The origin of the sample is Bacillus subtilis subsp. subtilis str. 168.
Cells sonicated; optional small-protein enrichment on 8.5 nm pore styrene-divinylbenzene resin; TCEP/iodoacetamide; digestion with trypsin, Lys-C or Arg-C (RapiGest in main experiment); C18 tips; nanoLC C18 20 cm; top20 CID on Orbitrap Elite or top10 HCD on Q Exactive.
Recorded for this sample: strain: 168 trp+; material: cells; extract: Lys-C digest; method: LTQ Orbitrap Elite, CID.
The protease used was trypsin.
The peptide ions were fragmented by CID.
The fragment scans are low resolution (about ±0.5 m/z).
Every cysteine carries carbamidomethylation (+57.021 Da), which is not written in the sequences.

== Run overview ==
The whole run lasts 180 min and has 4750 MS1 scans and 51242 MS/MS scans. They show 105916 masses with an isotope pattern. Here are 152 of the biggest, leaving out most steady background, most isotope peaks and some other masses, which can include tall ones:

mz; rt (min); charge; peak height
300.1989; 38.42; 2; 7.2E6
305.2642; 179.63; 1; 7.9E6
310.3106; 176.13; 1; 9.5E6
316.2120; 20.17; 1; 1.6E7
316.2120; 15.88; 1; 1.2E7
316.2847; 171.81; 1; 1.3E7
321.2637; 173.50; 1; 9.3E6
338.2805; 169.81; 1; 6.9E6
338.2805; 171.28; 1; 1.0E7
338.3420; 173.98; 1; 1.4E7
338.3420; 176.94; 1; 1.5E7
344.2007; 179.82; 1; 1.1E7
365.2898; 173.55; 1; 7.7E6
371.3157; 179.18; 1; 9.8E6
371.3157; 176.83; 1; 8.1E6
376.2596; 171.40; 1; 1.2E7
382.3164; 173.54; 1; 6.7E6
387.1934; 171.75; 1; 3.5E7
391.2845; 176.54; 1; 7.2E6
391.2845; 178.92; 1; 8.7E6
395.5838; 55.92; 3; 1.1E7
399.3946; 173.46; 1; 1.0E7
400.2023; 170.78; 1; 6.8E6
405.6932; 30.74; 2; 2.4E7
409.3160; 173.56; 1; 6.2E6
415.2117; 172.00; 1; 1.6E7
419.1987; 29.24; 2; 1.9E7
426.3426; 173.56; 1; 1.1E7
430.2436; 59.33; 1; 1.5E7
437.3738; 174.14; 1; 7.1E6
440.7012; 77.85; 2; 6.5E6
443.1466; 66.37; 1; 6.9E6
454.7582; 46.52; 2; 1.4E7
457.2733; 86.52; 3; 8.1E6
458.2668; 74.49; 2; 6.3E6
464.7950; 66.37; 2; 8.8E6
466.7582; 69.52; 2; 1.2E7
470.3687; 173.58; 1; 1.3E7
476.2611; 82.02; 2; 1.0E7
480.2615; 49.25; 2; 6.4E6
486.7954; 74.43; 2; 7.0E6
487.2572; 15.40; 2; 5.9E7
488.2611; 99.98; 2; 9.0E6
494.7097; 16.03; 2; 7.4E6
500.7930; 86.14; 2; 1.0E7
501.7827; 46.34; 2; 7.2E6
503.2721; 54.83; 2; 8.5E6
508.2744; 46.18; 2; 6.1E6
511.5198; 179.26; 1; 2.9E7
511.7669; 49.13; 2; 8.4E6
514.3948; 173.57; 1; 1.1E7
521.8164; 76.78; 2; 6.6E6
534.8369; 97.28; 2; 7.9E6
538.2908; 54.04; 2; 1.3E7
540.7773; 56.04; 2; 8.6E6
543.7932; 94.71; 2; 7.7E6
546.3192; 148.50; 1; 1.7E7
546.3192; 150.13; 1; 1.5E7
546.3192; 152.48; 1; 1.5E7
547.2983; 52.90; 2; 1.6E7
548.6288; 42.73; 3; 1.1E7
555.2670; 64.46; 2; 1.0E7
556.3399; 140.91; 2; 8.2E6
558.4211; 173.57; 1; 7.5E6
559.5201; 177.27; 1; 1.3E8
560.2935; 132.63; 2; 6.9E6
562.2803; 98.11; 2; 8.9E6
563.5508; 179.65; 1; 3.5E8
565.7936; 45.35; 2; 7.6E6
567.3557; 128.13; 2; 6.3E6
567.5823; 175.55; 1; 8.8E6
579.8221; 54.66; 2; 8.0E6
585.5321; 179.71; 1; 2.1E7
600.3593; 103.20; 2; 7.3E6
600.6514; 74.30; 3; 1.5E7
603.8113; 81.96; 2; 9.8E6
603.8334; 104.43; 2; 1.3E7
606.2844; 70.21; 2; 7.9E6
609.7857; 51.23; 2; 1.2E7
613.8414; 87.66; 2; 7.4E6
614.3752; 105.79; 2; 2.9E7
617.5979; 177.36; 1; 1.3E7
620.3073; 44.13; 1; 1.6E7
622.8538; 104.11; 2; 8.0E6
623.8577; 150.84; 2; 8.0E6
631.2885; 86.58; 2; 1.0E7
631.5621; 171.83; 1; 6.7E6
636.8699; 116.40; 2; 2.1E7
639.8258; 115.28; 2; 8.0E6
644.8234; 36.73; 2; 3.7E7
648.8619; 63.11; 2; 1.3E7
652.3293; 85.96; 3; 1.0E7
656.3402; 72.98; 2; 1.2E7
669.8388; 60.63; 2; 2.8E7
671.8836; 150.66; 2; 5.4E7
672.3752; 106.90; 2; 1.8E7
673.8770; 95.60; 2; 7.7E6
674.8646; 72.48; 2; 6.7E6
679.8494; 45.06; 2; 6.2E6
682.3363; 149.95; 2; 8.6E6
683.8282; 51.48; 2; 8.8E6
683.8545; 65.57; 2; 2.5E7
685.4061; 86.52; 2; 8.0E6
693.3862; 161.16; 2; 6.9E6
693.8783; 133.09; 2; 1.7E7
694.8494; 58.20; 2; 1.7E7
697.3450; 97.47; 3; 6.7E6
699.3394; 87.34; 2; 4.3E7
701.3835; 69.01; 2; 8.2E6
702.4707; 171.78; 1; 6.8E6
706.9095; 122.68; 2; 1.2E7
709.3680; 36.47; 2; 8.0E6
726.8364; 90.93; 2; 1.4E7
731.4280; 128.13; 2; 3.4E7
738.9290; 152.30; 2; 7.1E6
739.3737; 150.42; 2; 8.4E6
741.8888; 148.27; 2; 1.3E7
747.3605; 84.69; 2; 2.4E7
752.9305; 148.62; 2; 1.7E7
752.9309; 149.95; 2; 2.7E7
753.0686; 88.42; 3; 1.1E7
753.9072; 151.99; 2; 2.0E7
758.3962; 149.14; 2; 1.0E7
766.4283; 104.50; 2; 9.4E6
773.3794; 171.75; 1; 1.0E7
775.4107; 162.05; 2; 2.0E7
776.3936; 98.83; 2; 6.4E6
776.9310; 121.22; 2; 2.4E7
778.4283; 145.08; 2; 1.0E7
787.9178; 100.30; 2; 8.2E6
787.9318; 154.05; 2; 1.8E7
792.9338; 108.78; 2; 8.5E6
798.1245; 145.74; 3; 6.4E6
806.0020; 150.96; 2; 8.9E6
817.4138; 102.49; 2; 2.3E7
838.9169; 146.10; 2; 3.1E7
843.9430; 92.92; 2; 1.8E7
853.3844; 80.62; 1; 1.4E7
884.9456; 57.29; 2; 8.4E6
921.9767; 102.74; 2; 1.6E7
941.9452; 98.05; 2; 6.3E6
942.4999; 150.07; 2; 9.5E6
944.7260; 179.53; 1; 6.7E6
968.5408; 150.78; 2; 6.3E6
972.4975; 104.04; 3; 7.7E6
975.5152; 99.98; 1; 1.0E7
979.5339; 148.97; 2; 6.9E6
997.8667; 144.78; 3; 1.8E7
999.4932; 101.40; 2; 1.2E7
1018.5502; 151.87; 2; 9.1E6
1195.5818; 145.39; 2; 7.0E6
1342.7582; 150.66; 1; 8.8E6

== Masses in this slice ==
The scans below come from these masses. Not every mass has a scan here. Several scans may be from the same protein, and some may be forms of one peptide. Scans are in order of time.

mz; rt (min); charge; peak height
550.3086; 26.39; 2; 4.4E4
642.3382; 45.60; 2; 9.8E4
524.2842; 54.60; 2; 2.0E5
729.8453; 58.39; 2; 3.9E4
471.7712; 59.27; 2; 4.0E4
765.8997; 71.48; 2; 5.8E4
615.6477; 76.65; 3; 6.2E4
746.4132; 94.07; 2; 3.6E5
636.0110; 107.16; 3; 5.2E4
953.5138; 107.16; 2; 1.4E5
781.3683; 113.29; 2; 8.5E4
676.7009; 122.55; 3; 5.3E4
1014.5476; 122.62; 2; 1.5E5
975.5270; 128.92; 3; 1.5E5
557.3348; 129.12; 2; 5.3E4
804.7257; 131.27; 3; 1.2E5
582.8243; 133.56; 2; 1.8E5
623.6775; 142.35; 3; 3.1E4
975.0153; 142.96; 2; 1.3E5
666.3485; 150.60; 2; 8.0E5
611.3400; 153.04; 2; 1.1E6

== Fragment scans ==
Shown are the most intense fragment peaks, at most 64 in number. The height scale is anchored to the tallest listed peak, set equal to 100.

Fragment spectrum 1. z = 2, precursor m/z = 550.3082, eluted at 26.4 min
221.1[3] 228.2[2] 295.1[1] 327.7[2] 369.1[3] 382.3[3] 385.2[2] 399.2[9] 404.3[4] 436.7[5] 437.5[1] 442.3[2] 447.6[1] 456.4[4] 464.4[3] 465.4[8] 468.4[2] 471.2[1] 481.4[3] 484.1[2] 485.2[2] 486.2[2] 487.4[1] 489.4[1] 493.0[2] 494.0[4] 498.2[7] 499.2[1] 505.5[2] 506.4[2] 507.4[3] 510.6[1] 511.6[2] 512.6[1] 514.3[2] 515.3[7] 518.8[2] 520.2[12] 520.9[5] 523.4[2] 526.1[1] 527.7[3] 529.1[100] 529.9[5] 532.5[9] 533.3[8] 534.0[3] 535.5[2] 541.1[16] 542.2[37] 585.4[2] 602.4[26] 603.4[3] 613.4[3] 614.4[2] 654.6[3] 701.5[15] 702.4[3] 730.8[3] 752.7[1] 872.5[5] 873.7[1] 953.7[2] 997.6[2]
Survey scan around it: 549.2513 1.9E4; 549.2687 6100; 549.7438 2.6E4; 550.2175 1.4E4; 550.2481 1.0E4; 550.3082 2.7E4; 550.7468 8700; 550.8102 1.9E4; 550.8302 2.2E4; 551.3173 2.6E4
Putative IDs:
  LNK(+43.01)VSPEAAK (prob. 90%)
Assigned peaks:
221.1[3] [?] 228.2[2] [?] 295.1[1] [?] 327.7[2] [?] 369.1[3] [?] 382.3[3] [b3-NH3] 385.2[2] [?] 399.2[9] [b3] 404.3[4] [?] 436.7[5] [?] 437.5[1] [?] 442.3[2] [?] 447.6[1] [?] 456.4[4] [?] 464.4[3] [?] 465.4[8] [?] 468.4[2] [?] 471.2[1] [?] 481.4[3] [b4-NH3] 484.1[2] [?] 485.2[2] [?] 486.2[2] [?] 487.4[1] [?] 489.4[1] [?] 493.0[2] [?] 494.0[4] [?] 498.2[7] [?] 499.2[1] [?] 505.5[2] [?] 506.4[2] [?] 507.4[3] [?] 510.6[1] [?] 511.6[2] [?] 512.6[1] [?] 514.3[2] [?] 515.3[7] [y5] 518.8[2] [?] 520.2[12] [?] 520.9[5] [?] 523.4[2] [?] 526.1[1] [?] 527.7[3] [?] 529.1[100] [?] 529.9[5] [?] 532.5[9] [?] 533.3[8] [?] 534.0[3] [?] 535.5[2] [?] 541.1[16] [precursor-H2O++] 542.2[37] [precursor-NH3++] 585.4[2] [?] 602.4[26] [y6] 603.4[3] [y6 isotope] 613.4[3] [?] 614.4[2] [?] 654.6[3] [?] 701.5[15] [y7] 702.4[3] [y7 isotope] 730.8[3] [?] 752.7[1] [?] 872.5[5] [y8] 873.7[1] [y8 isotope] 953.7[2] [?] 997.6[2] [?]

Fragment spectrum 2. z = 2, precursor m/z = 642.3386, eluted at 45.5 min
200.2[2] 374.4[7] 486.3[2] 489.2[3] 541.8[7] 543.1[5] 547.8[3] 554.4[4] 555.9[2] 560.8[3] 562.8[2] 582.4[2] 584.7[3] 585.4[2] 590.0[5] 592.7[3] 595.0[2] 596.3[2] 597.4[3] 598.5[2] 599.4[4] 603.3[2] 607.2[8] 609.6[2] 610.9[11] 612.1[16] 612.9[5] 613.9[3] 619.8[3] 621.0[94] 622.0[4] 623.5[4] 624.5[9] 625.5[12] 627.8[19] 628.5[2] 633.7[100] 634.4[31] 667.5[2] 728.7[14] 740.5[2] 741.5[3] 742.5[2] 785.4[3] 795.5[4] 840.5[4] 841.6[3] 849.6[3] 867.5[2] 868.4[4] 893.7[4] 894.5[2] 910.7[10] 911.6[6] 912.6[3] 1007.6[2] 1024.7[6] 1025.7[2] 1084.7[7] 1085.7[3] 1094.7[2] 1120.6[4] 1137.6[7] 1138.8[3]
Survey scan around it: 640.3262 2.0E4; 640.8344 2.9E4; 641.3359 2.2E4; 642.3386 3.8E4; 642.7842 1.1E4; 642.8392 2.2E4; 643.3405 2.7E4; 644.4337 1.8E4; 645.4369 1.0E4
Putative IDs:
  (+43.01)-RPEQLQDNLK (prob. 85%)
Assigned peaks:
200.2[2] [b1] 374.4[7] [y3] 486.3[2] [?] 489.2[3] [?] 541.8[7] [?] 543.1[5] [?] 547.8[3] [?] 554.4[4] [b4] 555.9[2] [?] 560.8[3] [?] 562.8[2] [?] 582.4[2] [?] 584.7[3] [?] 585.4[2] [?] 590.0[5] [?] 592.7[3] [?] 595.0[2] [?] 596.3[2] [?] 597.4[3] [?] 598.5[2] [?] 599.4[4] [y5-H2O] 603.3[2] [?] 607.2[8] [?] 609.6[2] [?] 610.9[11] [?] 612.1[16] [?] 612.9[5] [?] 613.9[3] [?] 619.8[3] [?] 621.0[94] [?] 622.0[4] [?] 623.5[4] [?] 624.5[9] [?] 625.5[12] [?] 627.8[19] [?] 628.5[2] [?] 633.7[100] [precursor-H2O++] 634.4[31] [?] 667.5[2] [b5] 728.7[14] [?] 740.5[2] [?] 741.5[3] [?] 742.5[2] [?] 785.4[3] [?] 795.5[4] [b6] 840.5[4] [?] 841.6[3] [?] 849.6[3] [?] 867.5[2] [?] 868.4[4] [?] 893.7[4] [?] 894.5[2] [?] 910.7[10] [b7] 911.6[6] [b7 isotope] 912.6[3] [?] 1007.6[2] [b8-NH3] 1024.7[6] [b8] 1025.7[2] [b8 isotope] 1084.7[7] [y9] 1085.7[3] [y9 isotope] 1094.7[2] [?] 1120.6[4] [b9-NH3] 1137.6[7] [b9] 1138.8[3] [b9 isotope]

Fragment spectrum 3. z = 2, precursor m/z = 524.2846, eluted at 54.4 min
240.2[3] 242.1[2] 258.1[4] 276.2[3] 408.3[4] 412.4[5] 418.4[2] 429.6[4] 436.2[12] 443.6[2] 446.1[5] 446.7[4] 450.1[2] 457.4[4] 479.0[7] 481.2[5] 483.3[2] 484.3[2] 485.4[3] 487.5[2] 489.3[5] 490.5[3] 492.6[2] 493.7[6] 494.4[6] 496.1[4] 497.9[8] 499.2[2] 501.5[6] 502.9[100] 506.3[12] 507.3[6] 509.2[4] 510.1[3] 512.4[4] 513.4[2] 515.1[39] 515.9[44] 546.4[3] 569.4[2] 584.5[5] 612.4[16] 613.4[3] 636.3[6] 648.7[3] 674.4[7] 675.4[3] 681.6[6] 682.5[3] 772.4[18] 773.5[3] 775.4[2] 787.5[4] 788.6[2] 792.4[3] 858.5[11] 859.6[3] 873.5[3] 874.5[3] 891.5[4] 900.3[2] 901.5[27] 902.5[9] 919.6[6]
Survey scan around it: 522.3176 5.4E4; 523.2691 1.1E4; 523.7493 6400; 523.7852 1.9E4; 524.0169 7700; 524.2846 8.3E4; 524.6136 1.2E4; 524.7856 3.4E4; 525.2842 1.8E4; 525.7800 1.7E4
Putative IDs:
  (+43.01)-IVRSICEK (prob. 85%)
Assigned peaks:
240.2[3] [?] 242.1[2] [?] 258.1[4] [y2-H2O] 276.2[3] [y2] 408.3[4] [?] 412.4[5] [b3] 418.4[2] [?] 429.6[4] [?] 436.2[12] [y3] 443.6[2] [?] 446.1[5] [?] 446.7[4] [?] 450.1[2] [?] 457.4[4] [?] 479.0[7] [?] 481.2[5] [?] 483.3[2] [?] 484.3[2] [?] 485.4[3] [?] 487.5[2] [?] 489.3[5] [?] 490.5[3] [?] 492.6[2] [?] 493.7[6] [?] 494.4[6] [?] 496.1[4] [?] 497.9[8] [?] 499.2[2] [b4] 501.5[6] [?] 502.9[100] [?] 506.3[12] [?] 507.3[6] [?] 509.2[4] [?] 510.1[3] [?] 512.4[4] [?] 513.4[2] [?] 515.1[39] [precursor-H2O++] 515.9[44] [?] 546.4[3] [?] 569.4[2] [?] 584.5[5] [a5] 612.4[16] [b5] 613.4[3] [b5 isotope] 636.3[6] [y5] 648.7[3] [?] 674.4[7] [?] 675.4[3] [?] 681.6[6] [?] 682.5[3] [?] 772.4[18] [b6] 773.5[3] [b6 isotope] 775.4[2] [y6-NH3] 787.5[4] [?] 788.6[2] [?] 792.4[3] [y6] 858.5[11] [?] 859.6[3] [?] 873.5[3] [?] 874.5[3] [y7-NH3] 891.5[4] [y7] 900.3[2] [?] 901.5[27] [b7] 902.5[9] [b7 isotope] 919.6[6] [?]

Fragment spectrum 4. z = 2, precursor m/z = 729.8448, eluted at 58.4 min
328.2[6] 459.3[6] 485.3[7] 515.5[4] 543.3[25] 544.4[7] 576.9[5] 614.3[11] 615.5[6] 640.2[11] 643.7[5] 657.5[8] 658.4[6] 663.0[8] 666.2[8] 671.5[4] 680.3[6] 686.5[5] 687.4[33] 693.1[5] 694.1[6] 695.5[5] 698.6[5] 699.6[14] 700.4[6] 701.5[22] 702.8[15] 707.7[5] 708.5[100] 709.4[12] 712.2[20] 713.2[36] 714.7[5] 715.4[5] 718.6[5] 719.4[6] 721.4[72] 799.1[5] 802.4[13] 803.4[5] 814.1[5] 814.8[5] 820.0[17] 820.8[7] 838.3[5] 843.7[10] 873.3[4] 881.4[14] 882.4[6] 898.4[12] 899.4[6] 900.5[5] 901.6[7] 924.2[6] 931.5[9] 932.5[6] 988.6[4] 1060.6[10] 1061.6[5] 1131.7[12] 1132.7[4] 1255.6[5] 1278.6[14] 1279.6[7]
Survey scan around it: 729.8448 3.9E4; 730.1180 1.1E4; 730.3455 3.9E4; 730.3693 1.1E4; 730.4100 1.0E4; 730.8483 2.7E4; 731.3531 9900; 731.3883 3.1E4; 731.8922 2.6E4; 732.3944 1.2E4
Putative IDs:
  (+43.01)-HFAEETSAPLEGK (prob. 85%)
Assigned peaks:
328.2[6] [b2] 459.3[6] [?] 485.3[7] [?] 515.5[4] [?] 543.3[25] [y5] 544.4[7] [y5 isotope] 576.9[5] [?] 614.3[11] [y6] 615.5[6] [y6 isotope] 640.2[11] [y12++ or b5-NH3] 643.7[5] [?] 657.5[8] [b5] 658.4[6] [?] 663.0[8] [?] 666.2[8] [?] 671.5[4] [?] 680.3[6] [?] 686.5[5] [?] 687.4[33] [?] 693.1[5] [?] 694.1[6] [?] 695.5[5] [?] 698.6[5] [?] 699.6[14] [?] 700.4[6] [?] 701.5[22] [y7] 702.8[15] [?] 707.7[5] [?] 708.5[100] [?] 709.4[12] [?] 712.2[20] [?] 713.2[36] [?] 714.7[5] [?] 715.4[5] [?] 718.6[5] [?] 719.4[6] [?] 721.4[72] [?] 799.1[5] [?] 802.4[13] [y8] 803.4[5] [y8 isotope] 814.1[5] [?] 814.8[5] [?] 820.0[17] [?] 820.8[7] [?] 838.3[5] [?] 843.7[10] [?] 873.3[4] [?] 881.4[14] [?] 882.4[6] [?] 898.4[12] [b8-H2O] 899.4[6] [b8-H2O isotope] 900.5[5] [?] 901.6[7] [?] 924.2[6] [?] 931.5[9] [y9] 932.5[6] [y9 isotope] 988.6[4] [?] 1060.6[10] [y10] 1061.6[5] [y10 isotope] 1131.7[12] [y11] 1132.7[4] [y11 isotope] 1255.6[5] [b11] 1278.6[14] [y12] 1279.6[7] [y12 isotope]

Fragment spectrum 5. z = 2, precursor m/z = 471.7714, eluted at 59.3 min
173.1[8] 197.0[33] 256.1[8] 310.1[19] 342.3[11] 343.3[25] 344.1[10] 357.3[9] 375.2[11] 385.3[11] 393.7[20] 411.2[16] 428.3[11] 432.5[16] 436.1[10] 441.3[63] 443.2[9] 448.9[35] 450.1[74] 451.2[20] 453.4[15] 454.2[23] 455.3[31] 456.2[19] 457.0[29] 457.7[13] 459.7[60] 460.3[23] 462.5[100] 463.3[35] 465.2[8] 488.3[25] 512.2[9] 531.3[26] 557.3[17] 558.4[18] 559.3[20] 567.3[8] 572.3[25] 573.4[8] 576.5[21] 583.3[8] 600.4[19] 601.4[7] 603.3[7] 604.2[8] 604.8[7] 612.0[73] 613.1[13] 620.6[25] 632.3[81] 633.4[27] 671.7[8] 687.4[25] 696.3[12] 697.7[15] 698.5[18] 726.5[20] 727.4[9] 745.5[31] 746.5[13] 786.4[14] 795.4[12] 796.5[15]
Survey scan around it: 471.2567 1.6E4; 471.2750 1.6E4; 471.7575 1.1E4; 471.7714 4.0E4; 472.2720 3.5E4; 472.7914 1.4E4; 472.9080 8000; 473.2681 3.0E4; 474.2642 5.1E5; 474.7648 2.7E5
Putative IDs:
  (+43.01)-LVQAGANVK (prob. 90%)
Assigned peaks:
173.1[8] [?] 197.0[33] [?] 256.1[8] [b2] 310.1[19] [?] 342.3[11] [y3-H2O] 343.3[25] [?] 344.1[10] [?] 357.3[9] [?] 375.2[11] [?] 385.3[11] [?] 393.7[20] [?] 411.2[16] [?] 428.3[11] [?] 432.5[16] [?] 436.1[10] [?] 441.3[63] [?] 443.2[9] [?] 448.9[35] [?] 450.1[74] [?] 451.2[20] [?] 453.4[15] [?] 454.2[23] [?] 455.3[31] [b4] 456.2[19] [?] 457.0[29] [?] 457.7[13] [?] 459.7[60] [?] 460.3[23] [?] 462.5[100] [precursor-H2O++] 463.3[35] [?] 465.2[8] [?] 488.3[25] [y5] 512.2[9] [b5] 531.3[26] [?] 557.3[17] [?] 558.4[18] [?] 559.3[20] [y6] 567.3[8] [?] 572.3[25] [?] 573.4[8] [?] 576.5[21] [?] 583.3[8] [b6] 600.4[19] [?] 601.4[7] [?] 603.3[7] [?] 604.2[8] [?] 604.8[7] [?] 612.0[73] [?] 613.1[13] [?] 620.6[25] [?] 632.3[81] [?] 633.4[27] [?] 671.7[8] [?] 687.4[25] [y7] 696.3[12] [?] 697.7[15] [?] 698.5[18] [?] 726.5[20] [?] 727.4[9] [?] 745.5[31] [?] 746.5[13] [?] 786.4[14] [y8] 795.4[12] [?] 796.5[15] [b8]

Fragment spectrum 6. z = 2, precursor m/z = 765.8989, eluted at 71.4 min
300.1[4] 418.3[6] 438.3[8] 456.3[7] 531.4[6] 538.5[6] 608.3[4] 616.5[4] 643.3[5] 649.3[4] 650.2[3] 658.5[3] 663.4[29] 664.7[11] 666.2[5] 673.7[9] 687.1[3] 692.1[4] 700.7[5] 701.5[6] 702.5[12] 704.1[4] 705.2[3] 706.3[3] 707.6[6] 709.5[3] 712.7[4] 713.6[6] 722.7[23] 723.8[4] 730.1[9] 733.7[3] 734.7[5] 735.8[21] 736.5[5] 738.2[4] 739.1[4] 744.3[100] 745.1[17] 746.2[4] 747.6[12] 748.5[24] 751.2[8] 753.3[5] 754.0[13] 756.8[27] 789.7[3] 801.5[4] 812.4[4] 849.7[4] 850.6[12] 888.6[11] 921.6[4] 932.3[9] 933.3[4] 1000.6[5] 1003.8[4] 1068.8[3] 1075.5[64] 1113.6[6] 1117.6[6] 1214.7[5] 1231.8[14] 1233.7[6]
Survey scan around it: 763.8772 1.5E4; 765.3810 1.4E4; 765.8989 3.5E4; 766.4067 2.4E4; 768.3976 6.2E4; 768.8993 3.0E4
Putative IDs:
  LWNNDSVK(+43.01)IEAAK (prob. 90%)
Assigned peaks:
300.1[4] [b2] 418.3[6] [y4] 438.3[8] [?] 456.3[7] [?] 531.4[6] [y5] 538.5[6] [?] 608.3[4] [?] 616.5[4] [?] 643.3[5] [b5] 649.3[4] [?] 650.2[3] [?] 658.5[3] [?] 663.4[29] [?] 664.7[11] [?] 666.2[5] [?] 673.7[9] [?] 687.1[3] [?] 692.1[4] [?] 700.7[5] [?] 701.5[6] [?] 702.5[12] [y6] 704.1[4] [?] 705.2[3] [?] 706.3[3] [?] 707.6[6] [?] 709.5[3] [y12++] 712.7[4] [?] 713.6[6] [?] 722.7[23] [?] 723.8[4] [?] 730.1[9] [b6] 733.7[3] [?] 734.7[5] [?] 735.8[21] [?] 736.5[5] [?] 738.2[4] [?] 739.1[4] [?] 744.3[100] [?] 745.1[17] [?] 746.2[4] [?] 747.6[12] [?] 748.5[24] [?] 751.2[8] [?] 753.3[5] [?] 754.0[13] [?] 756.8[27] [precursor-H2O++] 789.7[3] [?] 801.5[4] [?] 812.4[4] [b7-NH3] 849.7[4] [?] 850.6[12] [?] 888.6[11] [y8] 921.6[4] [?] 932.3[9] [?] 933.3[4] [?] 1000.6[5] [b8] 1003.8[4] [?] 1068.8[3] [?] 1075.5[64] [?] 1113.6[6] [b9] 1117.6[6] [y10] 1214.7[5] [?] 1231.8[14] [y11] 1233.7[6] [?]

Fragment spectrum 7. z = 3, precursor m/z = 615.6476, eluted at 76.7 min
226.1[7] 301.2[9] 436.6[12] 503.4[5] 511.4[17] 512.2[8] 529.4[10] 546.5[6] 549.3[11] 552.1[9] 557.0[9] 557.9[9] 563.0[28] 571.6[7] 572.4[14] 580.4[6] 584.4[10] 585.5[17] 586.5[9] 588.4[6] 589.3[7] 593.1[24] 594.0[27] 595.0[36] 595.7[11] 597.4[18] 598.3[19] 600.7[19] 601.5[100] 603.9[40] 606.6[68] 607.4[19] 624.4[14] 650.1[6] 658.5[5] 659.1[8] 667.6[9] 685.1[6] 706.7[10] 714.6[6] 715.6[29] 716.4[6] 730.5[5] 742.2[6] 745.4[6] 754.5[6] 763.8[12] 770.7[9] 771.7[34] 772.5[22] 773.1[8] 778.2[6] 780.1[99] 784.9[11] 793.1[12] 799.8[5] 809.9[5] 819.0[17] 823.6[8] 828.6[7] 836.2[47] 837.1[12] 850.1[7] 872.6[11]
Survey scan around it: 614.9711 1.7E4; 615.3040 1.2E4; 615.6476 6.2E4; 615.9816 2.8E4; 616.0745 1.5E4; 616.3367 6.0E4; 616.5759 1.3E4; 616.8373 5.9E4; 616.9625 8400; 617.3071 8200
Putative IDs:
  (+43.01)-DKPQFQGETFIHNLK (prob. 65%)
  DK(+43.01)PQFQGETFIHNLK (prob. 20%)
The peaks do not settle the modification site.
Assigned peaks (top candidate):
226.1[7] [?] 301.2[9] [?] 436.6[12] [?] 503.4[5] [?] 511.4[17] [y4] 512.2[8] [?] 529.4[10] [?] 546.5[6] [?] 549.3[11] [?] 552.1[9] [?] 557.0[9] [?] 557.9[9] [?] 563.0[28] [?] 571.6[7] [?] 572.4[14] [?] 580.4[6] [?] 584.4[10] [?] 585.5[17] [?] 586.5[9] [?] 588.4[6] [?] 589.3[7] [?] 593.1[24] [?] 594.0[27] [y10++] 595.0[36] [?] 595.7[11] [?] 597.4[18] [?] 598.3[19] [?] 600.7[19] [?] 601.5[100] [?] 603.9[40] [?] 606.6[68] [y5-H2O] 607.4[19] [y5-H2O isotope] 624.4[14] [y5] 650.1[6] [?] 658.5[5] [?] 659.1[8] [?] 667.6[9] [y11++] 685.1[6] [?] 706.7[10] [?] 714.6[6] [?] 715.6[29] [?] 716.4[6] [?] 730.5[5] [?] 742.2[6] [?] 745.4[6] [?] 754.5[6] [y6-NH3] 763.8[12] [?] 770.7[9] [?] 771.7[34] [y6] 772.5[22] [?] 773.1[8] [?] 778.2[6] [?] 780.1[99] [y13++] 784.9[11] [?] 793.1[12] [?] 799.8[5] [?] 809.9[5] [?] 819.0[17] [?] 823.6[8] [?] 828.6[7] [?] 836.2[47] [?] 837.1[12] [?] 850.1[7] [b14++] 872.6[11] [y7]

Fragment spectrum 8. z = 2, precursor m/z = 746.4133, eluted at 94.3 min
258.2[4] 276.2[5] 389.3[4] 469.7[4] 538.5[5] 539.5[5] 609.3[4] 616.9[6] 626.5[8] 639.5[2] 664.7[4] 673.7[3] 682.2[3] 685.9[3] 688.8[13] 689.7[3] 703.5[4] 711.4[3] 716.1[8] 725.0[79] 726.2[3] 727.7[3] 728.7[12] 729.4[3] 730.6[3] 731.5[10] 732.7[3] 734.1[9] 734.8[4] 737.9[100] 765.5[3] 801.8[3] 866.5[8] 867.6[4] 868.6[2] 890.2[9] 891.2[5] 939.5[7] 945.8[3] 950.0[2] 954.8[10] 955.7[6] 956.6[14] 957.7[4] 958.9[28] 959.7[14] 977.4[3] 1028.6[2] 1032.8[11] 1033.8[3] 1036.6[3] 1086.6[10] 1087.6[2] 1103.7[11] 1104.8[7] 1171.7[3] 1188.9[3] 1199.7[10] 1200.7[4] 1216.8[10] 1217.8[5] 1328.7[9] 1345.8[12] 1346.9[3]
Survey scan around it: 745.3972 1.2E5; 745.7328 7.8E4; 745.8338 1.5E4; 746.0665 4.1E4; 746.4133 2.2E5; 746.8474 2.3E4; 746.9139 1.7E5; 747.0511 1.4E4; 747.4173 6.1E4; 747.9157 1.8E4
Putative IDs:
  (+43.01)-RLALETGTAFIEK (prob. 75%)
Assigned peaks:
258.2[4] [y2-H2O] 276.2[5] [y2] 389.3[4] [y3] 469.7[4] [?] 538.5[5] [?] 539.5[5] [?] 609.3[4] [b5-NH3] 616.9[6] [?] 626.5[8] [b5] 639.5[2] [?] 664.7[4] [?] 673.7[3] [?] 682.2[3] [?] 685.9[3] [?] 688.8[13] [?] 689.7[3] [?] 703.5[4] [?] 711.4[3] [?] 716.1[8] [?] 725.0[79] [?] 726.2[3] [?] 727.7[3] [?] 728.7[12] [?] 729.4[3] [?] 730.6[3] [?] 731.5[10] [?] 732.7[3] [?] 734.1[9] [?] 734.8[4] [?] 737.9[100] [?] 765.5[3] [y7] 801.8[3] [?] 866.5[8] [y8] 867.6[4] [?] 868.6[2] [?] 890.2[9] [?] 891.2[5] [?] 939.5[7] [b9-NH3] 945.8[3] [?] 950.0[2] [?] 954.8[10] [?] 955.7[6] [?] 956.6[14] [b9] 957.7[4] [b9 isotope] 958.9[28] [?] 959.7[14] [?] 977.4[3] [?] 1028.6[2] [?] 1032.8[11] [?] 1033.8[3] [?] 1036.6[3] [?] 1086.6[10] [b10-NH3] 1087.6[2] [b10-NH3 isotope] 1103.7[11] [b10] 1104.8[7] [b10 isotope] 1171.7[3] [?] 1188.9[3] [?] 1199.7[10] [b11-NH3] 1200.7[4] [b11-NH3 isotope] 1216.8[10] [b11] 1217.8[5] [b11 isotope] 1328.7[9] [b12-NH3] 1345.8[12] [b12] 1346.9[3] [b12 isotope]

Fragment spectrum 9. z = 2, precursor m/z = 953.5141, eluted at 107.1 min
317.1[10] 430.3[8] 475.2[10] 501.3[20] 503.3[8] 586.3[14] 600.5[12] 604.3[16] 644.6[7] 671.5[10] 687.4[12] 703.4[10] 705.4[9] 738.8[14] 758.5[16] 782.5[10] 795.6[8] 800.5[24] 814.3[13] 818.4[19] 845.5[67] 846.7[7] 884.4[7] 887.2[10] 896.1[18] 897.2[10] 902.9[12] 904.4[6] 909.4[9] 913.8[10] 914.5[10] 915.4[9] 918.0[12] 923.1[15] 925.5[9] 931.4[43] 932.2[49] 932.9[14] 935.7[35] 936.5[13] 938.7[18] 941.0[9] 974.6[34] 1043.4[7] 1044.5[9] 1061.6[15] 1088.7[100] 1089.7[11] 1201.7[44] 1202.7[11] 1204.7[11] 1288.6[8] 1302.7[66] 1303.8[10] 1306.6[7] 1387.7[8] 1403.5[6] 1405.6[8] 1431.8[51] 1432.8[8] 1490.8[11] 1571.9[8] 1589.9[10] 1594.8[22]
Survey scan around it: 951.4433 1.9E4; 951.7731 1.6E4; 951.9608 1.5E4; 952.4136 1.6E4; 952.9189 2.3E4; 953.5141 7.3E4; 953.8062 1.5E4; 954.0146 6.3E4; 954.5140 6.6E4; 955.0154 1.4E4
Putative IDs:
  TPLYETLNESSAVALAVK (prob. 99%)
Assigned peaks:
317.1[10] [y3] 430.3[8] [y4] 475.2[10] [b4] 501.3[20] [y5] 503.3[8] [?] 586.3[14] [b5-H2O] 600.5[12] [y6] 604.3[16] [b5] 644.6[7] [?] 671.5[10] [y7] 687.4[12] [b6-H2O] 703.4[10] [?] 705.4[9] [b6] 738.8[14] [?] 758.5[16] [y8] 782.5[10] [?] 795.6[8] [?] 800.5[24] [b7-H2O] 814.3[13] [?] 818.4[19] [b7] 845.5[67] [y9] 846.7[7] [y9 isotope] 884.4[7] [?] 887.2[10] [?] 896.1[18] [?] 897.2[10] [?] 902.9[12] [y17++] 904.4[6] [a8] 909.4[9] [?] 913.8[10] [?] 914.5[10] [b8-H2O] 915.4[9] [?] 918.0[12] [?] 923.1[15] [?] 925.5[9] [?] 931.4[43] [?] 932.2[49] [?] 932.9[14] [?] 935.7[35] [?] 936.5[13] [?] 938.7[18] [?] 941.0[9] [?] 974.6[34] [y10] 1043.4[7] [b9-H2O] 1044.5[9] [b9-NH3] 1061.6[15] [b9] 1088.7[100] [y11] 1089.7[11] [y11 isotope] 1201.7[44] [y12] 1202.7[11] [y12 isotope] 1204.7[11] [?] 1288.6[8] [b12-H2O] 1302.7[66] [y13] 1303.8[10] [y13 isotope] 1306.6[7] [b12] 1387.7[8] [b13-H2O] 1403.5[6] [?] 1405.6[8] [b13] 1431.8[51] [y14] 1432.8[8] [y14 isotope] 1490.8[11] [?] 1571.9[8] [b15-H2O] 1589.9[10] [b15] 1594.8[22] [y15]

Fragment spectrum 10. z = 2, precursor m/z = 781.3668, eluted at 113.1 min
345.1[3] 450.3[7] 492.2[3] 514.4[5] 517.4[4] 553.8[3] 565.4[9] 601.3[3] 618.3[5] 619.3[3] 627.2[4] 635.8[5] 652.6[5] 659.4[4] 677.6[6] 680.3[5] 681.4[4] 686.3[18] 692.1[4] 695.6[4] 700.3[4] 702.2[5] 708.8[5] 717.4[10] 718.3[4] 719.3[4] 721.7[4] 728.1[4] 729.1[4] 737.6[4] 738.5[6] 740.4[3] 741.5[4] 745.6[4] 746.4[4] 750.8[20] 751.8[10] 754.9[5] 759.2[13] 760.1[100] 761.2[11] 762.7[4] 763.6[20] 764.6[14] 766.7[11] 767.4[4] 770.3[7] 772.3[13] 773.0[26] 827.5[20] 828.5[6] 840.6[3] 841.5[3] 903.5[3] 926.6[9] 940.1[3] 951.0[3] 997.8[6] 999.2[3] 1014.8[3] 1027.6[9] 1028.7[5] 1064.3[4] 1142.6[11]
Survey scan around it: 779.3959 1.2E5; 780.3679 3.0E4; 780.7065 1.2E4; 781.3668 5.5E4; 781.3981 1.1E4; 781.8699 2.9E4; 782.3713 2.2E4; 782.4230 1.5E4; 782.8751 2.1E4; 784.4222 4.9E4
Putative IDs:
  (+43.01)-FTQDTVFDDFRK (prob. 85%)
Assigned peaks:
345.1[3] [?] 450.3[7] [y3] 492.2[3] [?] 514.4[5] [?] 517.4[4] [?] 553.8[3] [?] 565.4[9] [y4] 601.3[3] [?] 618.3[5] [b5-H2O] 619.3[3] [?] 627.2[4] [?] 635.8[5] [y10++] 652.6[5] [?] 659.4[4] [?] 677.6[6] [?] 680.3[5] [y5] 681.4[4] [?] 686.3[18] [y11++] 692.1[4] [?] 695.6[4] [?] 700.3[4] [?] 702.2[5] [?] 708.8[5] [?] 717.4[10] [b6-H2O] 718.3[4] [?] 719.3[4] [?] 721.7[4] [?] 728.1[4] [?] 729.1[4] [?] 737.6[4] [?] 738.5[6] [?] 740.4[3] [?] 741.5[4] [?] 745.6[4] [?] 746.4[4] [?] 750.8[20] [?] 751.8[10] [?] 754.9[5] [?] 759.2[13] [?] 760.1[100] [?] 761.2[11] [?] 762.7[4] [?] 763.6[20] [?] 764.6[14] [?] 766.7[11] [?] 767.4[4] [?] 770.3[7] [?] 772.3[13] [precursor-H2O++] 773.0[26] [?] 827.5[20] [y6] 828.5[6] [y6 isotope] 840.6[3] [?] 841.5[3] [?] 903.5[3] [?] 926.6[9] [y7] 940.1[3] [?] 951.0[3] [?] 997.8[6] [?] 999.2[3] [?] 1014.8[3] [?] 1027.6[9] [y8] 1028.7[5] [y8 isotope] 1064.3[4] [?] 1142.6[11] [y9]

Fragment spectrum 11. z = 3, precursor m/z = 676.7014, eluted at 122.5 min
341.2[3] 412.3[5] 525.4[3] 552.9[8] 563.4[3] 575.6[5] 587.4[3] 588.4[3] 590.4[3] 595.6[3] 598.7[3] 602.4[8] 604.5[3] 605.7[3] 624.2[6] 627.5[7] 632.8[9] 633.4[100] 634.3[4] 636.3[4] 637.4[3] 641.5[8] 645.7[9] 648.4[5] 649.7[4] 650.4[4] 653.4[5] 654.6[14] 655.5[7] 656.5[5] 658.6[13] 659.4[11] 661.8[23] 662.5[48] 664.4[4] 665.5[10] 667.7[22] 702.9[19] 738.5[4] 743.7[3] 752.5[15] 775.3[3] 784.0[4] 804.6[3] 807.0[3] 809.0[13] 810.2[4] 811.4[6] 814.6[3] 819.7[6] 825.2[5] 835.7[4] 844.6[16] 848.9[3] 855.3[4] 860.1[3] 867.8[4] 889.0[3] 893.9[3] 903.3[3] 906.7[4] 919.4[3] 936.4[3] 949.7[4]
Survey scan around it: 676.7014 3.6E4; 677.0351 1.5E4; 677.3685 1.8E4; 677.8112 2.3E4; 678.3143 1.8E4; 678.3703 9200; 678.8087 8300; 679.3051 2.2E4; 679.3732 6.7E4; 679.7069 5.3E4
Putative IDs:
  (+43.01)-SPIALVNSVNPYRIEGQK (prob. 90%)
Assigned peaks:
341.2[3] [b3] 412.3[5] [b4] 525.4[3] [b5] 552.9[8] [y9++] 563.4[3] [?] 575.6[5] [?] 587.4[3] [?] 588.4[3] [?] 590.4[3] [?] 595.6[3] [?] 598.7[3] [?] 602.4[8] [y10++] 604.5[3] [?] 605.7[3] [?] 624.2[6] [?] 627.5[7] [?] 632.8[9] [?] 633.4[100] [y17+++] 634.3[4] [?] 636.3[4] [?] 637.4[3] [?] 641.5[8] [?] 645.7[9] [y11++] 648.4[5] [?] 649.7[4] [?] 650.4[4] [?] 653.4[5] [?] 654.6[14] [?] 655.5[7] [?] 656.5[5] [?] 658.6[13] [?] 659.4[11] [?] 661.8[23] [?] 662.5[48] [?] 664.4[4] [?] 665.5[10] [?] 667.7[22] [?] 702.9[19] [y12++] 738.5[4] [b7] 743.7[3] [?] 752.5[15] [y13++] 775.3[3] [?] 784.0[4] [?] 804.6[3] [?] 807.0[3] [?] 809.0[13] [y14++] 810.2[4] [?] 811.4[6] [?] 814.6[3] [?] 819.7[6] [?] 825.2[5] [?] 835.7[4] [?] 844.6[16] [y15++] 848.9[3] [?] 855.3[4] [?] 860.1[3] [?] 867.8[4] [?] 889.0[3] [?] 893.9[3] [?] 903.3[3] [?] 906.7[4] [?] 919.4[3] [?] 936.4[3] [?] 949.7[4] [?]

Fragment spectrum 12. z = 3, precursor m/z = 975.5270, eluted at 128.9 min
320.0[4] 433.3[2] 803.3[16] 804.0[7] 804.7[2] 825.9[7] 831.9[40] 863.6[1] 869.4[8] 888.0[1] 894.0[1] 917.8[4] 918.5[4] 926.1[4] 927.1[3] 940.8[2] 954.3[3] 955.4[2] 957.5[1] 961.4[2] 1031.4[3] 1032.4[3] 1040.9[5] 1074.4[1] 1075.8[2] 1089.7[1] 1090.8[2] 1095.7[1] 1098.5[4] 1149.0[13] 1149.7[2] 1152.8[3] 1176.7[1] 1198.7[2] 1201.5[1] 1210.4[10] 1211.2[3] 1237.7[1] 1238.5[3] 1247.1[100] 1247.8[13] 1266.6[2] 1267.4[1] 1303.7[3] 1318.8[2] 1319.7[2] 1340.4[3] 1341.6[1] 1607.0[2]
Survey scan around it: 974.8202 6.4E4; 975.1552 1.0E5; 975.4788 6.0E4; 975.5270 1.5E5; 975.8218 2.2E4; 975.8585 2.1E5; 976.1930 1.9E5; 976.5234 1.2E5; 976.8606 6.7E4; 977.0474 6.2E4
Putative IDs:
  (+43.01)-EFLPVTDQTPALTLHEGNTPLIHLPK (prob. 35%)
Assigned peaks:
320.0[4] [b2] 433.3[2] [b3] 803.3[16] [?] 804.0[7] [?] 804.7[2] [?] 825.9[7] [?] 831.9[40] [y23+++] 863.6[1] [?] 869.4[8] [y24+++] 888.0[1] [?] 894.0[1] [?] 917.8[4] [?] 918.5[4] [?] 926.1[4] [y17++] 927.1[3] [?] 940.8[2] [?] 954.3[3] [?] 955.4[2] [?] 957.5[1] [?] 961.4[2] [?] 1031.4[3] [?] 1032.4[3] [?] 1040.9[5] [y19++] 1074.4[1] [?] 1075.8[2] [?] 1089.7[1] [?] 1090.8[2] [?] 1095.7[1] [?] 1098.5[4] [y20++] 1149.0[13] [y21++] 1149.7[2] [?] 1152.8[3] [?] 1176.7[1] [?] 1198.7[2] [?] 1201.5[1] [?] 1210.4[10] [?] 1211.2[3] [?] 1237.7[1] [?] 1238.5[3] [?] 1247.1[100] [y23++] 1247.8[13] [?] 1266.6[2] [?] 1267.4[1] [?] 1303.7[3] [y24++] 1318.8[2] [?] 1319.7[2] [?] 1340.4[3] [?] 1341.6[1] [?] 1607.0[2] [?]

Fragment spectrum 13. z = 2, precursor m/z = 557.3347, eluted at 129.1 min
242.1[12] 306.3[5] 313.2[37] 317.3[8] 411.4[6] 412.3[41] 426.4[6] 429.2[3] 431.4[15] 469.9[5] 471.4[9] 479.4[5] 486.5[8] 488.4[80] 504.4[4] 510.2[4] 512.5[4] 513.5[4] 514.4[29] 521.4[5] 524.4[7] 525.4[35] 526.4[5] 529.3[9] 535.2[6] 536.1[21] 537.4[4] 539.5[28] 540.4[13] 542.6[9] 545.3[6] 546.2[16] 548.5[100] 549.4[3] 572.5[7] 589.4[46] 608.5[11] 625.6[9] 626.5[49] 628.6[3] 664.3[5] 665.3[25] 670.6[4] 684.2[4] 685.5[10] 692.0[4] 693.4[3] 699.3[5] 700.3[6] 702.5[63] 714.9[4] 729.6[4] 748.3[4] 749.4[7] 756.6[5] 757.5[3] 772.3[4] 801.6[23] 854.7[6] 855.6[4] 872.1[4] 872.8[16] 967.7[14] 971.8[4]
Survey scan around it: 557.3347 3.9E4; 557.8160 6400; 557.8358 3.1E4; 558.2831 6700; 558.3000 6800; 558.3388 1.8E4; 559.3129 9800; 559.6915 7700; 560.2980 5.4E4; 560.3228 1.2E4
Putative IDs:
  (+43.01)-VVAVLTGNGLK (prob. 90%)
Assigned peaks:
242.1[12] [b2] 306.3[5] [?] 313.2[37] [b3] 317.3[8] [y3] 411.4[6] [?] 412.3[41] [b4] 426.4[6] [?] 429.2[3] [?] 431.4[15] [y4] 469.9[5] [?] 471.4[9] [y5-NH3] 479.4[5] [?] 486.5[8] [y10++] 488.4[80] [y5] 504.4[4] [?] 510.2[4] [?] 512.5[4] [?] 513.5[4] [?] 514.4[29] [?] 521.4[5] [?] 524.4[7] [?] 525.4[35] [b5] 526.4[5] [b5 isotope] 529.3[9] [?] 535.2[6] [?] 536.1[21] [?] 537.4[4] [?] 539.5[28] [?] 540.4[13] [?] 542.6[9] [?] 545.3[6] [?] 546.2[16] [?] 548.5[100] [precursor-H2O++] 549.4[3] [?] 572.5[7] [?] 589.4[46] [y6] 608.5[11] [b6-H2O] 625.6[9] [?] 626.5[49] [b6] 628.6[3] [?] 664.3[5] [?] 665.3[25] [?] 670.6[4] [?] 684.2[4] [?] 685.5[10] [y7-NH3] 692.0[4] [?] 693.4[3] [?] 699.3[5] [?] 700.3[6] [?] 702.5[63] [y7] 714.9[4] [?] 729.6[4] [?] 748.3[4] [?] 749.4[7] [?] 756.6[5] [?] 757.5[3] [?] 772.3[4] [?] 801.6[23] [y8] 854.7[6] [?] 855.6[4] [?] 872.1[4] [?] 872.8[16] [y9] 967.7[14] [b10] 971.8[4] [y10]

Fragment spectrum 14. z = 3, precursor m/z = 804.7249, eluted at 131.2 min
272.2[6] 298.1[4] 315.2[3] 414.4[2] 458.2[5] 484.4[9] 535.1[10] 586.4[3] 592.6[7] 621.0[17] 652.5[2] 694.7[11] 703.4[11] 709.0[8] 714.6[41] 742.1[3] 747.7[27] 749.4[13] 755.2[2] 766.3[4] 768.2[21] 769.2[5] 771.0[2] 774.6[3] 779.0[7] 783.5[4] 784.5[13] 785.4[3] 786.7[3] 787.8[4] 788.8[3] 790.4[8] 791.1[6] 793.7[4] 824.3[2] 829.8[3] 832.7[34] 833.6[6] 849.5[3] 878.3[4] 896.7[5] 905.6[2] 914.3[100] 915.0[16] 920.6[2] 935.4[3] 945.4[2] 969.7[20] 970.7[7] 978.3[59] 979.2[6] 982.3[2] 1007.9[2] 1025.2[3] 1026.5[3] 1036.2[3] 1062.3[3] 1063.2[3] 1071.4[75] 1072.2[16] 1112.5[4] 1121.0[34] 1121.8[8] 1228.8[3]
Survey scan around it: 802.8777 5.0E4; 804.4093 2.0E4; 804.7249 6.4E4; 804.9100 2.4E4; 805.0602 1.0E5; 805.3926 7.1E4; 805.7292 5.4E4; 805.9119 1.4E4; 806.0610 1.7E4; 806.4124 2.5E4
Putative IDs:
  (+43.01)-EVWQYEFFGDLRTVDTHVK (prob. 90%)
Assigned peaks:
272.2[6] [b2] 298.1[4] [?] 315.2[3] [?] 414.4[2] [?] 458.2[5] [b3] 484.4[9] [y4] 535.1[10] [y9++] 586.4[3] [b4] 592.6[7] [?] 621.0[17] [y11++] 652.5[2] [?] 694.7[11] [y12++] 703.4[11] [?] 709.0[8] [?] 714.6[41] [y17+++] 742.1[3] [?] 747.7[27] [y18+++] 749.4[13] [b5] 755.2[2] [?] 766.3[4] [?] 768.2[21] [y13++] 769.2[5] [?] 771.0[2] [?] 774.6[3] [?] 779.0[7] [?] 783.5[4] [?] 784.5[13] [?] 785.4[3] [?] 786.7[3] [?] 787.8[4] [?] 788.8[3] [?] 790.4[8] [?] 791.1[6] [?] 793.7[4] [?] 824.3[2] [?] 829.8[3] [?] 832.7[34] [y14++] 833.6[6] [?] 849.5[3] [?] 878.3[4] [b6] 896.7[5] [?] 905.6[2] [?] 914.3[100] [y15++] 915.0[16] [?] 920.6[2] [?] 935.4[3] [?] 945.4[2] [?] 969.7[20] [?] 970.7[7] [?] 978.3[59] [y16++] 979.2[6] [?] 982.3[2] [?] 1007.9[2] [?] 1025.2[3] [?] 1026.5[3] [?] 1036.2[3] [?] 1062.3[3] [?] 1063.2[3] [?] 1071.4[75] [y17++] 1072.2[16] [?] 1112.5[4] [?] 1121.0[34] [y18++] 1121.8[8] [?] 1228.8[3] [?]

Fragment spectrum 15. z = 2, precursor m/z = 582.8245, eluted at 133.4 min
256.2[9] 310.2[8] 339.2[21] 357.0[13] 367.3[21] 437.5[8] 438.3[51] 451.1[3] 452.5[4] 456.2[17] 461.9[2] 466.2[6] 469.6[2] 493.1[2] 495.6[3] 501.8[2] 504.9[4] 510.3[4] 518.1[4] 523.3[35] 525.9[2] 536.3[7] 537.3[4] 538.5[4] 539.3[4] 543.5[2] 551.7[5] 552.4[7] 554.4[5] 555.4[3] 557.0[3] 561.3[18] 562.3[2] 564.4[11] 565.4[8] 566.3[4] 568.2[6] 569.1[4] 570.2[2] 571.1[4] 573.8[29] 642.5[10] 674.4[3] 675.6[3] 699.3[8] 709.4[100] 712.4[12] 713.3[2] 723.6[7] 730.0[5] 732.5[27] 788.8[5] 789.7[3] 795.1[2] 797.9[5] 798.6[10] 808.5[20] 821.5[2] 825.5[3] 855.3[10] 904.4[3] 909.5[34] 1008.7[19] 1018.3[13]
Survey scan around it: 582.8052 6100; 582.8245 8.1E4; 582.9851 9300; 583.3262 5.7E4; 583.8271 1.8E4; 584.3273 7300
Putative IDs:
  (+43.01)-IVTVWGVGYK (prob. 90%)
Assigned peaks:
256.2[9] [b2] 310.2[8] [y2] 339.2[21] [b3-H2O] 357.0[13] [?] 367.3[21] [y3] 437.5[8] [?] 438.3[51] [b4-H2O] 451.1[3] [?] 452.5[4] [?] 456.2[17] [b4] 461.9[2] [?] 466.2[6] [y4] 469.6[2] [?] 493.1[2] [?] 495.6[3] [?] 501.8[2] [?] 504.9[4] [?] 510.3[4] [?] 518.1[4] [?] 523.3[35] [y5] 525.9[2] [?] 536.3[7] [?] 537.3[4] [?] 538.5[4] [?] 539.3[4] [?] 543.5[2] [?] 551.7[5] [?] 552.4[7] [?] 554.4[5] [?] 555.4[3] [?] 557.0[3] [?] 561.3[18] [?] 562.3[2] [?] 564.4[11] [?] 565.4[8] [?] 566.3[4] [?] 568.2[6] [?] 569.1[4] [?] 570.2[2] [?] 571.1[4] [?] 573.8[29] [precursor-H2O++] 642.5[10] [b5] 674.4[3] [?] 675.6[3] [?] 699.3[8] [?] 709.4[100] [y6] 712.4[12] [?] 713.3[2] [?] 723.6[7] [?] 730.0[5] [?] 732.5[27] [?] 788.8[5] [?] 789.7[3] [?] 795.1[2] [?] 797.9[5] [?] 798.6[10] [b7] 808.5[20] [y7] 821.5[2] [?] 825.5[3] [?] 855.3[10] [b8] 904.4[3] [?] 909.5[34] [y8] 1008.7[19] [y9] 1018.3[13] [b9]

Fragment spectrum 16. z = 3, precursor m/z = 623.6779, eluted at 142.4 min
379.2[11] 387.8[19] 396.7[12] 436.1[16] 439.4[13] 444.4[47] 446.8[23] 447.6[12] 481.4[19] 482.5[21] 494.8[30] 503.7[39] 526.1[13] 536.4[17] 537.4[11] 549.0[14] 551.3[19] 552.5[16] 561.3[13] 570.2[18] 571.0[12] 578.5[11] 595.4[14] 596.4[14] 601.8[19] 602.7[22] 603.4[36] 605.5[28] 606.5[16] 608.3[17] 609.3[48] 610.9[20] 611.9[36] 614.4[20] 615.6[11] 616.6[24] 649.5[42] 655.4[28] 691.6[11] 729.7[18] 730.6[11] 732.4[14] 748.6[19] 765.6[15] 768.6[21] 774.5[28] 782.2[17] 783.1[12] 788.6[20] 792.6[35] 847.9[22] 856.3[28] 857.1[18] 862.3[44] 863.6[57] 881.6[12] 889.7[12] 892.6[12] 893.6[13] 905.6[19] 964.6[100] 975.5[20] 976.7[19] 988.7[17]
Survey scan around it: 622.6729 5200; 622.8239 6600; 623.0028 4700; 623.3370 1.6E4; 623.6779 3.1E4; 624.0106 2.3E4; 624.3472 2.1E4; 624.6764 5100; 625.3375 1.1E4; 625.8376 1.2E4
Putative IDs:
  (+43.01)-RSEFKTITDVIELFK (prob. 45%)
  RSEFK(+43.01)TITDVIELFK (prob. 40%)
The peaks do not settle the modification site.
Assigned peaks (top candidate):
379.2[11] [?] 387.8[19] [?] 396.7[12] [?] 436.1[16] [?] 439.4[13] [?] 444.4[47] [b7-H2O++] 446.8[23] [?] 447.6[12] [?] 481.4[19] [?] 482.5[21] [?] 494.8[30] [?] 503.7[39] [b8++] 526.1[13] [?] 536.4[17] [y4] 537.4[11] [?] 549.0[14] [?] 551.3[19] [?] 552.5[16] [?] 561.3[13] [b9++] 570.2[18] [?] 571.0[12] [?] 578.5[11] [?] 595.4[14] [?] 596.4[14] [?] 601.8[19] [?] 602.7[22] [?] 603.4[36] [?] 605.5[28] [?] 606.5[16] [?] 608.3[17] [?] 609.3[48] [?] 610.9[20] [b10++] 611.9[36] [?] 614.4[20] [?] 615.6[11] [?] 616.6[24] [?] 649.5[42] [y5] 655.4[28] [?] 691.6[11] [?] 729.7[18] [?] 730.6[11] [?] 732.4[14] [?] 748.6[19] [y6] 765.6[15] [?] 768.6[21] [?] 774.5[28] [b6-H2O] 782.2[17] [?] 783.1[12] [?] 788.6[20] [b13++] 792.6[35] [?] 847.9[22] [?] 856.3[28] [?] 857.1[18] [?] 862.3[44] [b14++] 863.6[57] [y7] 881.6[12] [?] 889.7[12] [?] 892.6[12] [?] 893.6[13] [?] 905.6[19] [b7] 964.6[100] [y8] 975.5[20] [?] 976.7[19] [?] 988.7[17] [?]

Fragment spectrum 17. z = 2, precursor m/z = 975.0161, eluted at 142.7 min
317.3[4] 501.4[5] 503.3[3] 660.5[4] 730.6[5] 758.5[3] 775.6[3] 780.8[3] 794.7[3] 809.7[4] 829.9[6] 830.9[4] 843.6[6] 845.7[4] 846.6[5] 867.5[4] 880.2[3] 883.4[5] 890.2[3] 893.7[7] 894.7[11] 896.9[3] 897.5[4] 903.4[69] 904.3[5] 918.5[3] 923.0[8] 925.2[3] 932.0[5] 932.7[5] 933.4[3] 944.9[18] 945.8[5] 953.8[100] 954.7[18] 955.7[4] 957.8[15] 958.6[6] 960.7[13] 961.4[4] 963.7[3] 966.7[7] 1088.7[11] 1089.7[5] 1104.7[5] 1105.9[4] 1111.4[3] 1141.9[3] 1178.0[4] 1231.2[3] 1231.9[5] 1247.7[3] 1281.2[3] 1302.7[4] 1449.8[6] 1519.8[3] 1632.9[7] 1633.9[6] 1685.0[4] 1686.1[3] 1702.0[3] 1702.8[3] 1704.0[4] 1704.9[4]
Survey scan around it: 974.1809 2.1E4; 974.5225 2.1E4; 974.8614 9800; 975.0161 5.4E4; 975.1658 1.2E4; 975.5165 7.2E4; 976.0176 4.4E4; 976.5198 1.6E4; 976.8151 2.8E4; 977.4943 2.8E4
Compared with scan 9, the neutral mass is about 43.00 Da heavier. Recurring here: that scan's y3, y5, y8, y11, y13 and y17++. Shifted by that mass: scan 9's b9 to 1104.7, b15 to 1632.9.
Putative IDs:
  (+43.01)-TPLYETLNESSAVALAVK (prob. 90%)
Assigned peaks:
317.3[4] [y3] 501.4[5] [y5] 503.3[3] [?] 660.5[4] [?] 730.6[5] [b6-H2O] 758.5[3] [y8] 775.6[3] [?] 780.8[3] [?] 794.7[3] [?] 809.7[4] [?] 829.9[6] [?] 830.9[4] [?] 843.6[6] [b7-H2O] 845.7[4] [?] 846.6[5] [?] 867.5[4] [?] 880.2[3] [?] 883.4[5] [?] 890.2[3] [?] 893.7[7] [?] 894.7[11] [?] 896.9[3] [?] 897.5[4] [?] 903.4[69] [y17++] 904.3[5] [?] 918.5[3] [?] 923.0[8] [?] 925.2[3] [?] 932.0[5] [?] 932.7[5] [?] 933.4[3] [?] 944.9[18] [?] 945.8[5] [?] 953.8[100] [?] 954.7[18] [?] 955.7[4] [?] 957.8[15] [b8-H2O or y10-NH3] 958.6[6] [?] 960.7[13] [?] 961.4[4] [?] 963.7[3] [?] 966.7[7] [?] 1088.7[11] [y11] 1089.7[5] [y11 isotope] 1104.7[5] [b9] 1105.9[4] [?] 1111.4[3] [?] 1141.9[3] [?] 1178.0[4] [?] 1231.2[3] [?] 1231.9[5] [?] 1247.7[3] [?] 1281.2[3] [?] 1302.7[4] [y13] 1449.8[6] [?] 1519.8[3] [b14] 1632.9[7] [b15] 1633.9[6] [b15 isotope] 1685.0[4] [?] 1686.1[3] [?] 1702.0[3] [?] 1702.8[3] [?] 1704.0[4] [b16] 1704.9[4] [b16 isotope]

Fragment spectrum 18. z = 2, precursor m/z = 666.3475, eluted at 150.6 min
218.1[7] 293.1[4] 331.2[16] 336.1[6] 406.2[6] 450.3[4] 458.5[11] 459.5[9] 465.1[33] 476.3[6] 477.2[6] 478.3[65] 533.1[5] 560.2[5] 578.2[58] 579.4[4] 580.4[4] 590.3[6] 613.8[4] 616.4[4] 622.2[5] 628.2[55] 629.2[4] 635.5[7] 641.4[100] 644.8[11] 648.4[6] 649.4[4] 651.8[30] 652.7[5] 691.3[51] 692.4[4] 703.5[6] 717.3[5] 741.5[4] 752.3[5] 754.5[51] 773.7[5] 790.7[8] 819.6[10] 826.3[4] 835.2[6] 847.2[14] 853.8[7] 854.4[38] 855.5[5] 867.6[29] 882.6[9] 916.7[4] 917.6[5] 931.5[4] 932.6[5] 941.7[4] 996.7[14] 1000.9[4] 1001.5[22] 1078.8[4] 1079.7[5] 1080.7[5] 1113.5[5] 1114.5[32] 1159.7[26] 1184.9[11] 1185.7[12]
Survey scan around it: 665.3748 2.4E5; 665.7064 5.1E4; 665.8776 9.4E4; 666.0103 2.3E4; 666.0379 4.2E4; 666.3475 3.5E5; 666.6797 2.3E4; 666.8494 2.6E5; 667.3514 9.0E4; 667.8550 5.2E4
Putative IDs:
  (+43.01)-EYELLYFLAK (prob. 90%)
Assigned peaks:
218.1[7] [y2] 293.1[4] [?] 331.2[16] [y3] 336.1[6] [b2] 406.2[6] [?] 450.3[4] [?] 458.5[11] [?] 459.5[9] [?] 465.1[33] [b3] 476.3[6] [?] 477.2[6] [?] 478.3[65] [y4] 533.1[5] [?] 560.2[5] [b4-H2O] 578.2[58] [b4] 579.4[4] [?] 580.4[4] [?] 590.3[6] [?] 613.8[4] [?] 616.4[4] [?] 622.2[5] [?] 628.2[55] [?] 629.2[4] [?] 635.5[7] [?] 641.4[100] [y5] 644.8[11] [?] 648.4[6] [?] 649.4[4] [?] 651.8[30] [?] 652.7[5] [?] 691.3[51] [b5] 692.4[4] [b5 isotope] 703.5[6] [?] 717.3[5] [?] 741.5[4] [?] 752.3[5] [?] 754.5[51] [y6] 773.7[5] [?] 790.7[8] [?] 819.6[10] [?] 826.3[4] [?] 835.2[6] [?] 847.2[14] [?] 853.8[7] [?] 854.4[38] [b6] 855.5[5] [b6 isotope] 867.6[29] [y7] 882.6[9] [?] 916.7[4] [?] 917.6[5] [?] 931.5[4] [?] 932.6[5] [?] 941.7[4] [?] 996.7[14] [y8] 1000.9[4] [?] 1001.5[22] [b7] 1078.8[4] [?] 1079.7[5] [?] 1080.7[5] [?] 1113.5[5] [?] 1114.5[32] [b8] 1159.7[26] [y9] 1184.9[11] [?] 1185.7[12] [b9]

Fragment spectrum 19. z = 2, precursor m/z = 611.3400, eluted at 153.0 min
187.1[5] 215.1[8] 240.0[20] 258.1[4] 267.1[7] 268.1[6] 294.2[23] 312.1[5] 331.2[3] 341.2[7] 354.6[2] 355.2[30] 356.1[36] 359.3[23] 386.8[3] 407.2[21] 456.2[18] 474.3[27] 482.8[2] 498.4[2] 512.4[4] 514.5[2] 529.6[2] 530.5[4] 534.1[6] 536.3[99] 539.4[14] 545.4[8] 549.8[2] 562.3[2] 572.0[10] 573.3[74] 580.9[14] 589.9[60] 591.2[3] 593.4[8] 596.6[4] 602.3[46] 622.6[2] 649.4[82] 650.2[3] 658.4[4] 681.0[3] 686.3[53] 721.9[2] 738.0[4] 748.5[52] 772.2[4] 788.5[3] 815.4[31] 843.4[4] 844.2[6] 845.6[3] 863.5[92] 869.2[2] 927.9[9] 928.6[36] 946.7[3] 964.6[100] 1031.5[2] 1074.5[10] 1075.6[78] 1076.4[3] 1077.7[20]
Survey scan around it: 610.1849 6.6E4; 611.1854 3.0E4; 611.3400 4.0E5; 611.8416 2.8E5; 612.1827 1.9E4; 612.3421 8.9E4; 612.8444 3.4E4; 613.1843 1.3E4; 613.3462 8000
Putative IDs:
  (+43.01)-TITDVIELFK (prob. 90%)
Assigned peaks:
187.1[5] [?] 215.1[8] [?] 240.0[20] [?] 258.1[4] [b2] 267.1[7] [?] 268.1[6] [?] 294.2[23] [y2] 312.1[5] [?] 331.2[3] [a3] 341.2[7] [b3-H2O] 354.6[2] [?] 355.2[30] [?] 356.1[36] [?] 359.3[23] [b3] 386.8[3] [?] 407.2[21] [y3] 456.2[18] [b4-H2O] 474.3[27] [b4] 482.8[2] [y8++] 498.4[2] [?] 512.4[4] [?] 514.5[2] [?] 529.6[2] [?] 530.5[4] [?] 534.1[6] [?] 536.3[99] [y4] 539.4[14] [y9++] 545.4[8] [a5] 549.8[2] [?] 562.3[2] [?] 572.0[10] [?] 573.3[74] [b5] 580.9[14] [?] 589.9[60] [?] 591.2[3] [?] 593.4[8] [?] 596.6[4] [?] 602.3[46] [precursor-H2O++] 622.6[2] [?] 649.4[82] [y5] 650.2[3] [y5 isotope] 658.4[4] [a6] 681.0[3] [?] 686.3[53] [b6] 721.9[2] [?] 738.0[4] [?] 748.5[52] [y6] 772.2[4] [?] 788.5[3] [?] 815.4[31] [b7] 843.4[4] [?] 844.2[6] [?] 845.6[3] [?] 863.5[92] [y7] 869.2[2] [?] 927.9[9] [?] 928.6[36] [b8] 946.7[3] [?] 964.6[100] [y8] 1031.5[2] [?] 1074.5[10] [?] 1075.6[78] [b9] 1076.4[3] [b9 isotope] 1077.7[20] [y9]

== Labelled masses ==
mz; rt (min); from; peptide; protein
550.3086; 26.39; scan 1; LNK(+43.01)VSPEAAK; resD
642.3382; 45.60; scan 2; (+43.01)-RPEQLQDNLK; yccK
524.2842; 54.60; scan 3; (+43.01)-IVRSICEK; thrC
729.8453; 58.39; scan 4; (+43.01)-HFAEETSAPLEGK; coaBC
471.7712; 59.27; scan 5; (+43.01)-LVQAGANVK; coaBC
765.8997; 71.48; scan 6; LWNNDSVK(+43.01)IEAAK; mtnK
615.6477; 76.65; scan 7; (+43.01)-DKPQFQGETFIHNLK (site uncertain); yccK
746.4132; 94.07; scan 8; (+43.01)-RLALETGTAFIEK (uncertain); mtnK, if the peptide is right
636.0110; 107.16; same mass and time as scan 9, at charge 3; TPLYETLNESSAVALAVK; mtnK
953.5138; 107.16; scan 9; TPLYETLNESSAVALAVK; mtnK
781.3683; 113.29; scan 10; (+43.01)-FTQDTVFDDFRK; yccK
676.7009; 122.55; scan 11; (+43.01)-SPIALVNSVNPYRIEGQK; thrC
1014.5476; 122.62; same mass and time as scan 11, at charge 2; (+43.01)-SPIALVNSVNPYRIEGQK; thrC
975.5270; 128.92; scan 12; (+43.01)-EFLPVTDQTPALTLHEGNTPLIHLPK (only a guess); thrC, if the peptide is right
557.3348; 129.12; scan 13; (+43.01)-VVAVLTGNGLK; thrC
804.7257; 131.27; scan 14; (+43.01)-EVWQYEFFGDLRTVDTHVK; resD
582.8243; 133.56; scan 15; (+43.01)-IVTVWGVGYK; resD
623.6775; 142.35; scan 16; (+43.01)-RSEFKTITDVIELFK (site uncertain); mtnK
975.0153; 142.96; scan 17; (+43.01)-TPLYETLNESSAVALAVK; mtnK
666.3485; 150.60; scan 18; (+43.01)-EYELLYFLAK; resD
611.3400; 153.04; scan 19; (+43.01)-TITDVIELFK; mtnK

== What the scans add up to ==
- Scans 1, 14, 15 and 18: 4 peptides of Transcriptional regulatory protein ResD (resD, P35163). These scans cover residues 167-176, 190-208, 214-223 and 225-234 of its 240 residues.
- Scans 2, 7 and 10: 3 peptides of Uncharacterized oxidoreductase YccK (yccK, P46905). These scans cover residues 217-243 and 282-291 of its 310 residues.
- Scans 3, 11 and 13: 3 peptides of Threonine synthase (thrC, P04990). These scans cover residues 138-163 and 309-319 of its 352 residues. Scan 12 may belong here too.
- Scans 4 and 5: 2 peptides of Coenzyme A biosynthesis bifunctional protein CoaBC (coaBC, O35033). These scans cover residues 27-35 and 178-190 of its 406 residues.
- Scans 6, 9, 16, 17 and 19: 4 peptides of Methylthioribose kinase (mtnK, O31663). These scans cover residues 6-23, 205-217 and 378-392 of its 397 residues. Scan 8 may belong here too.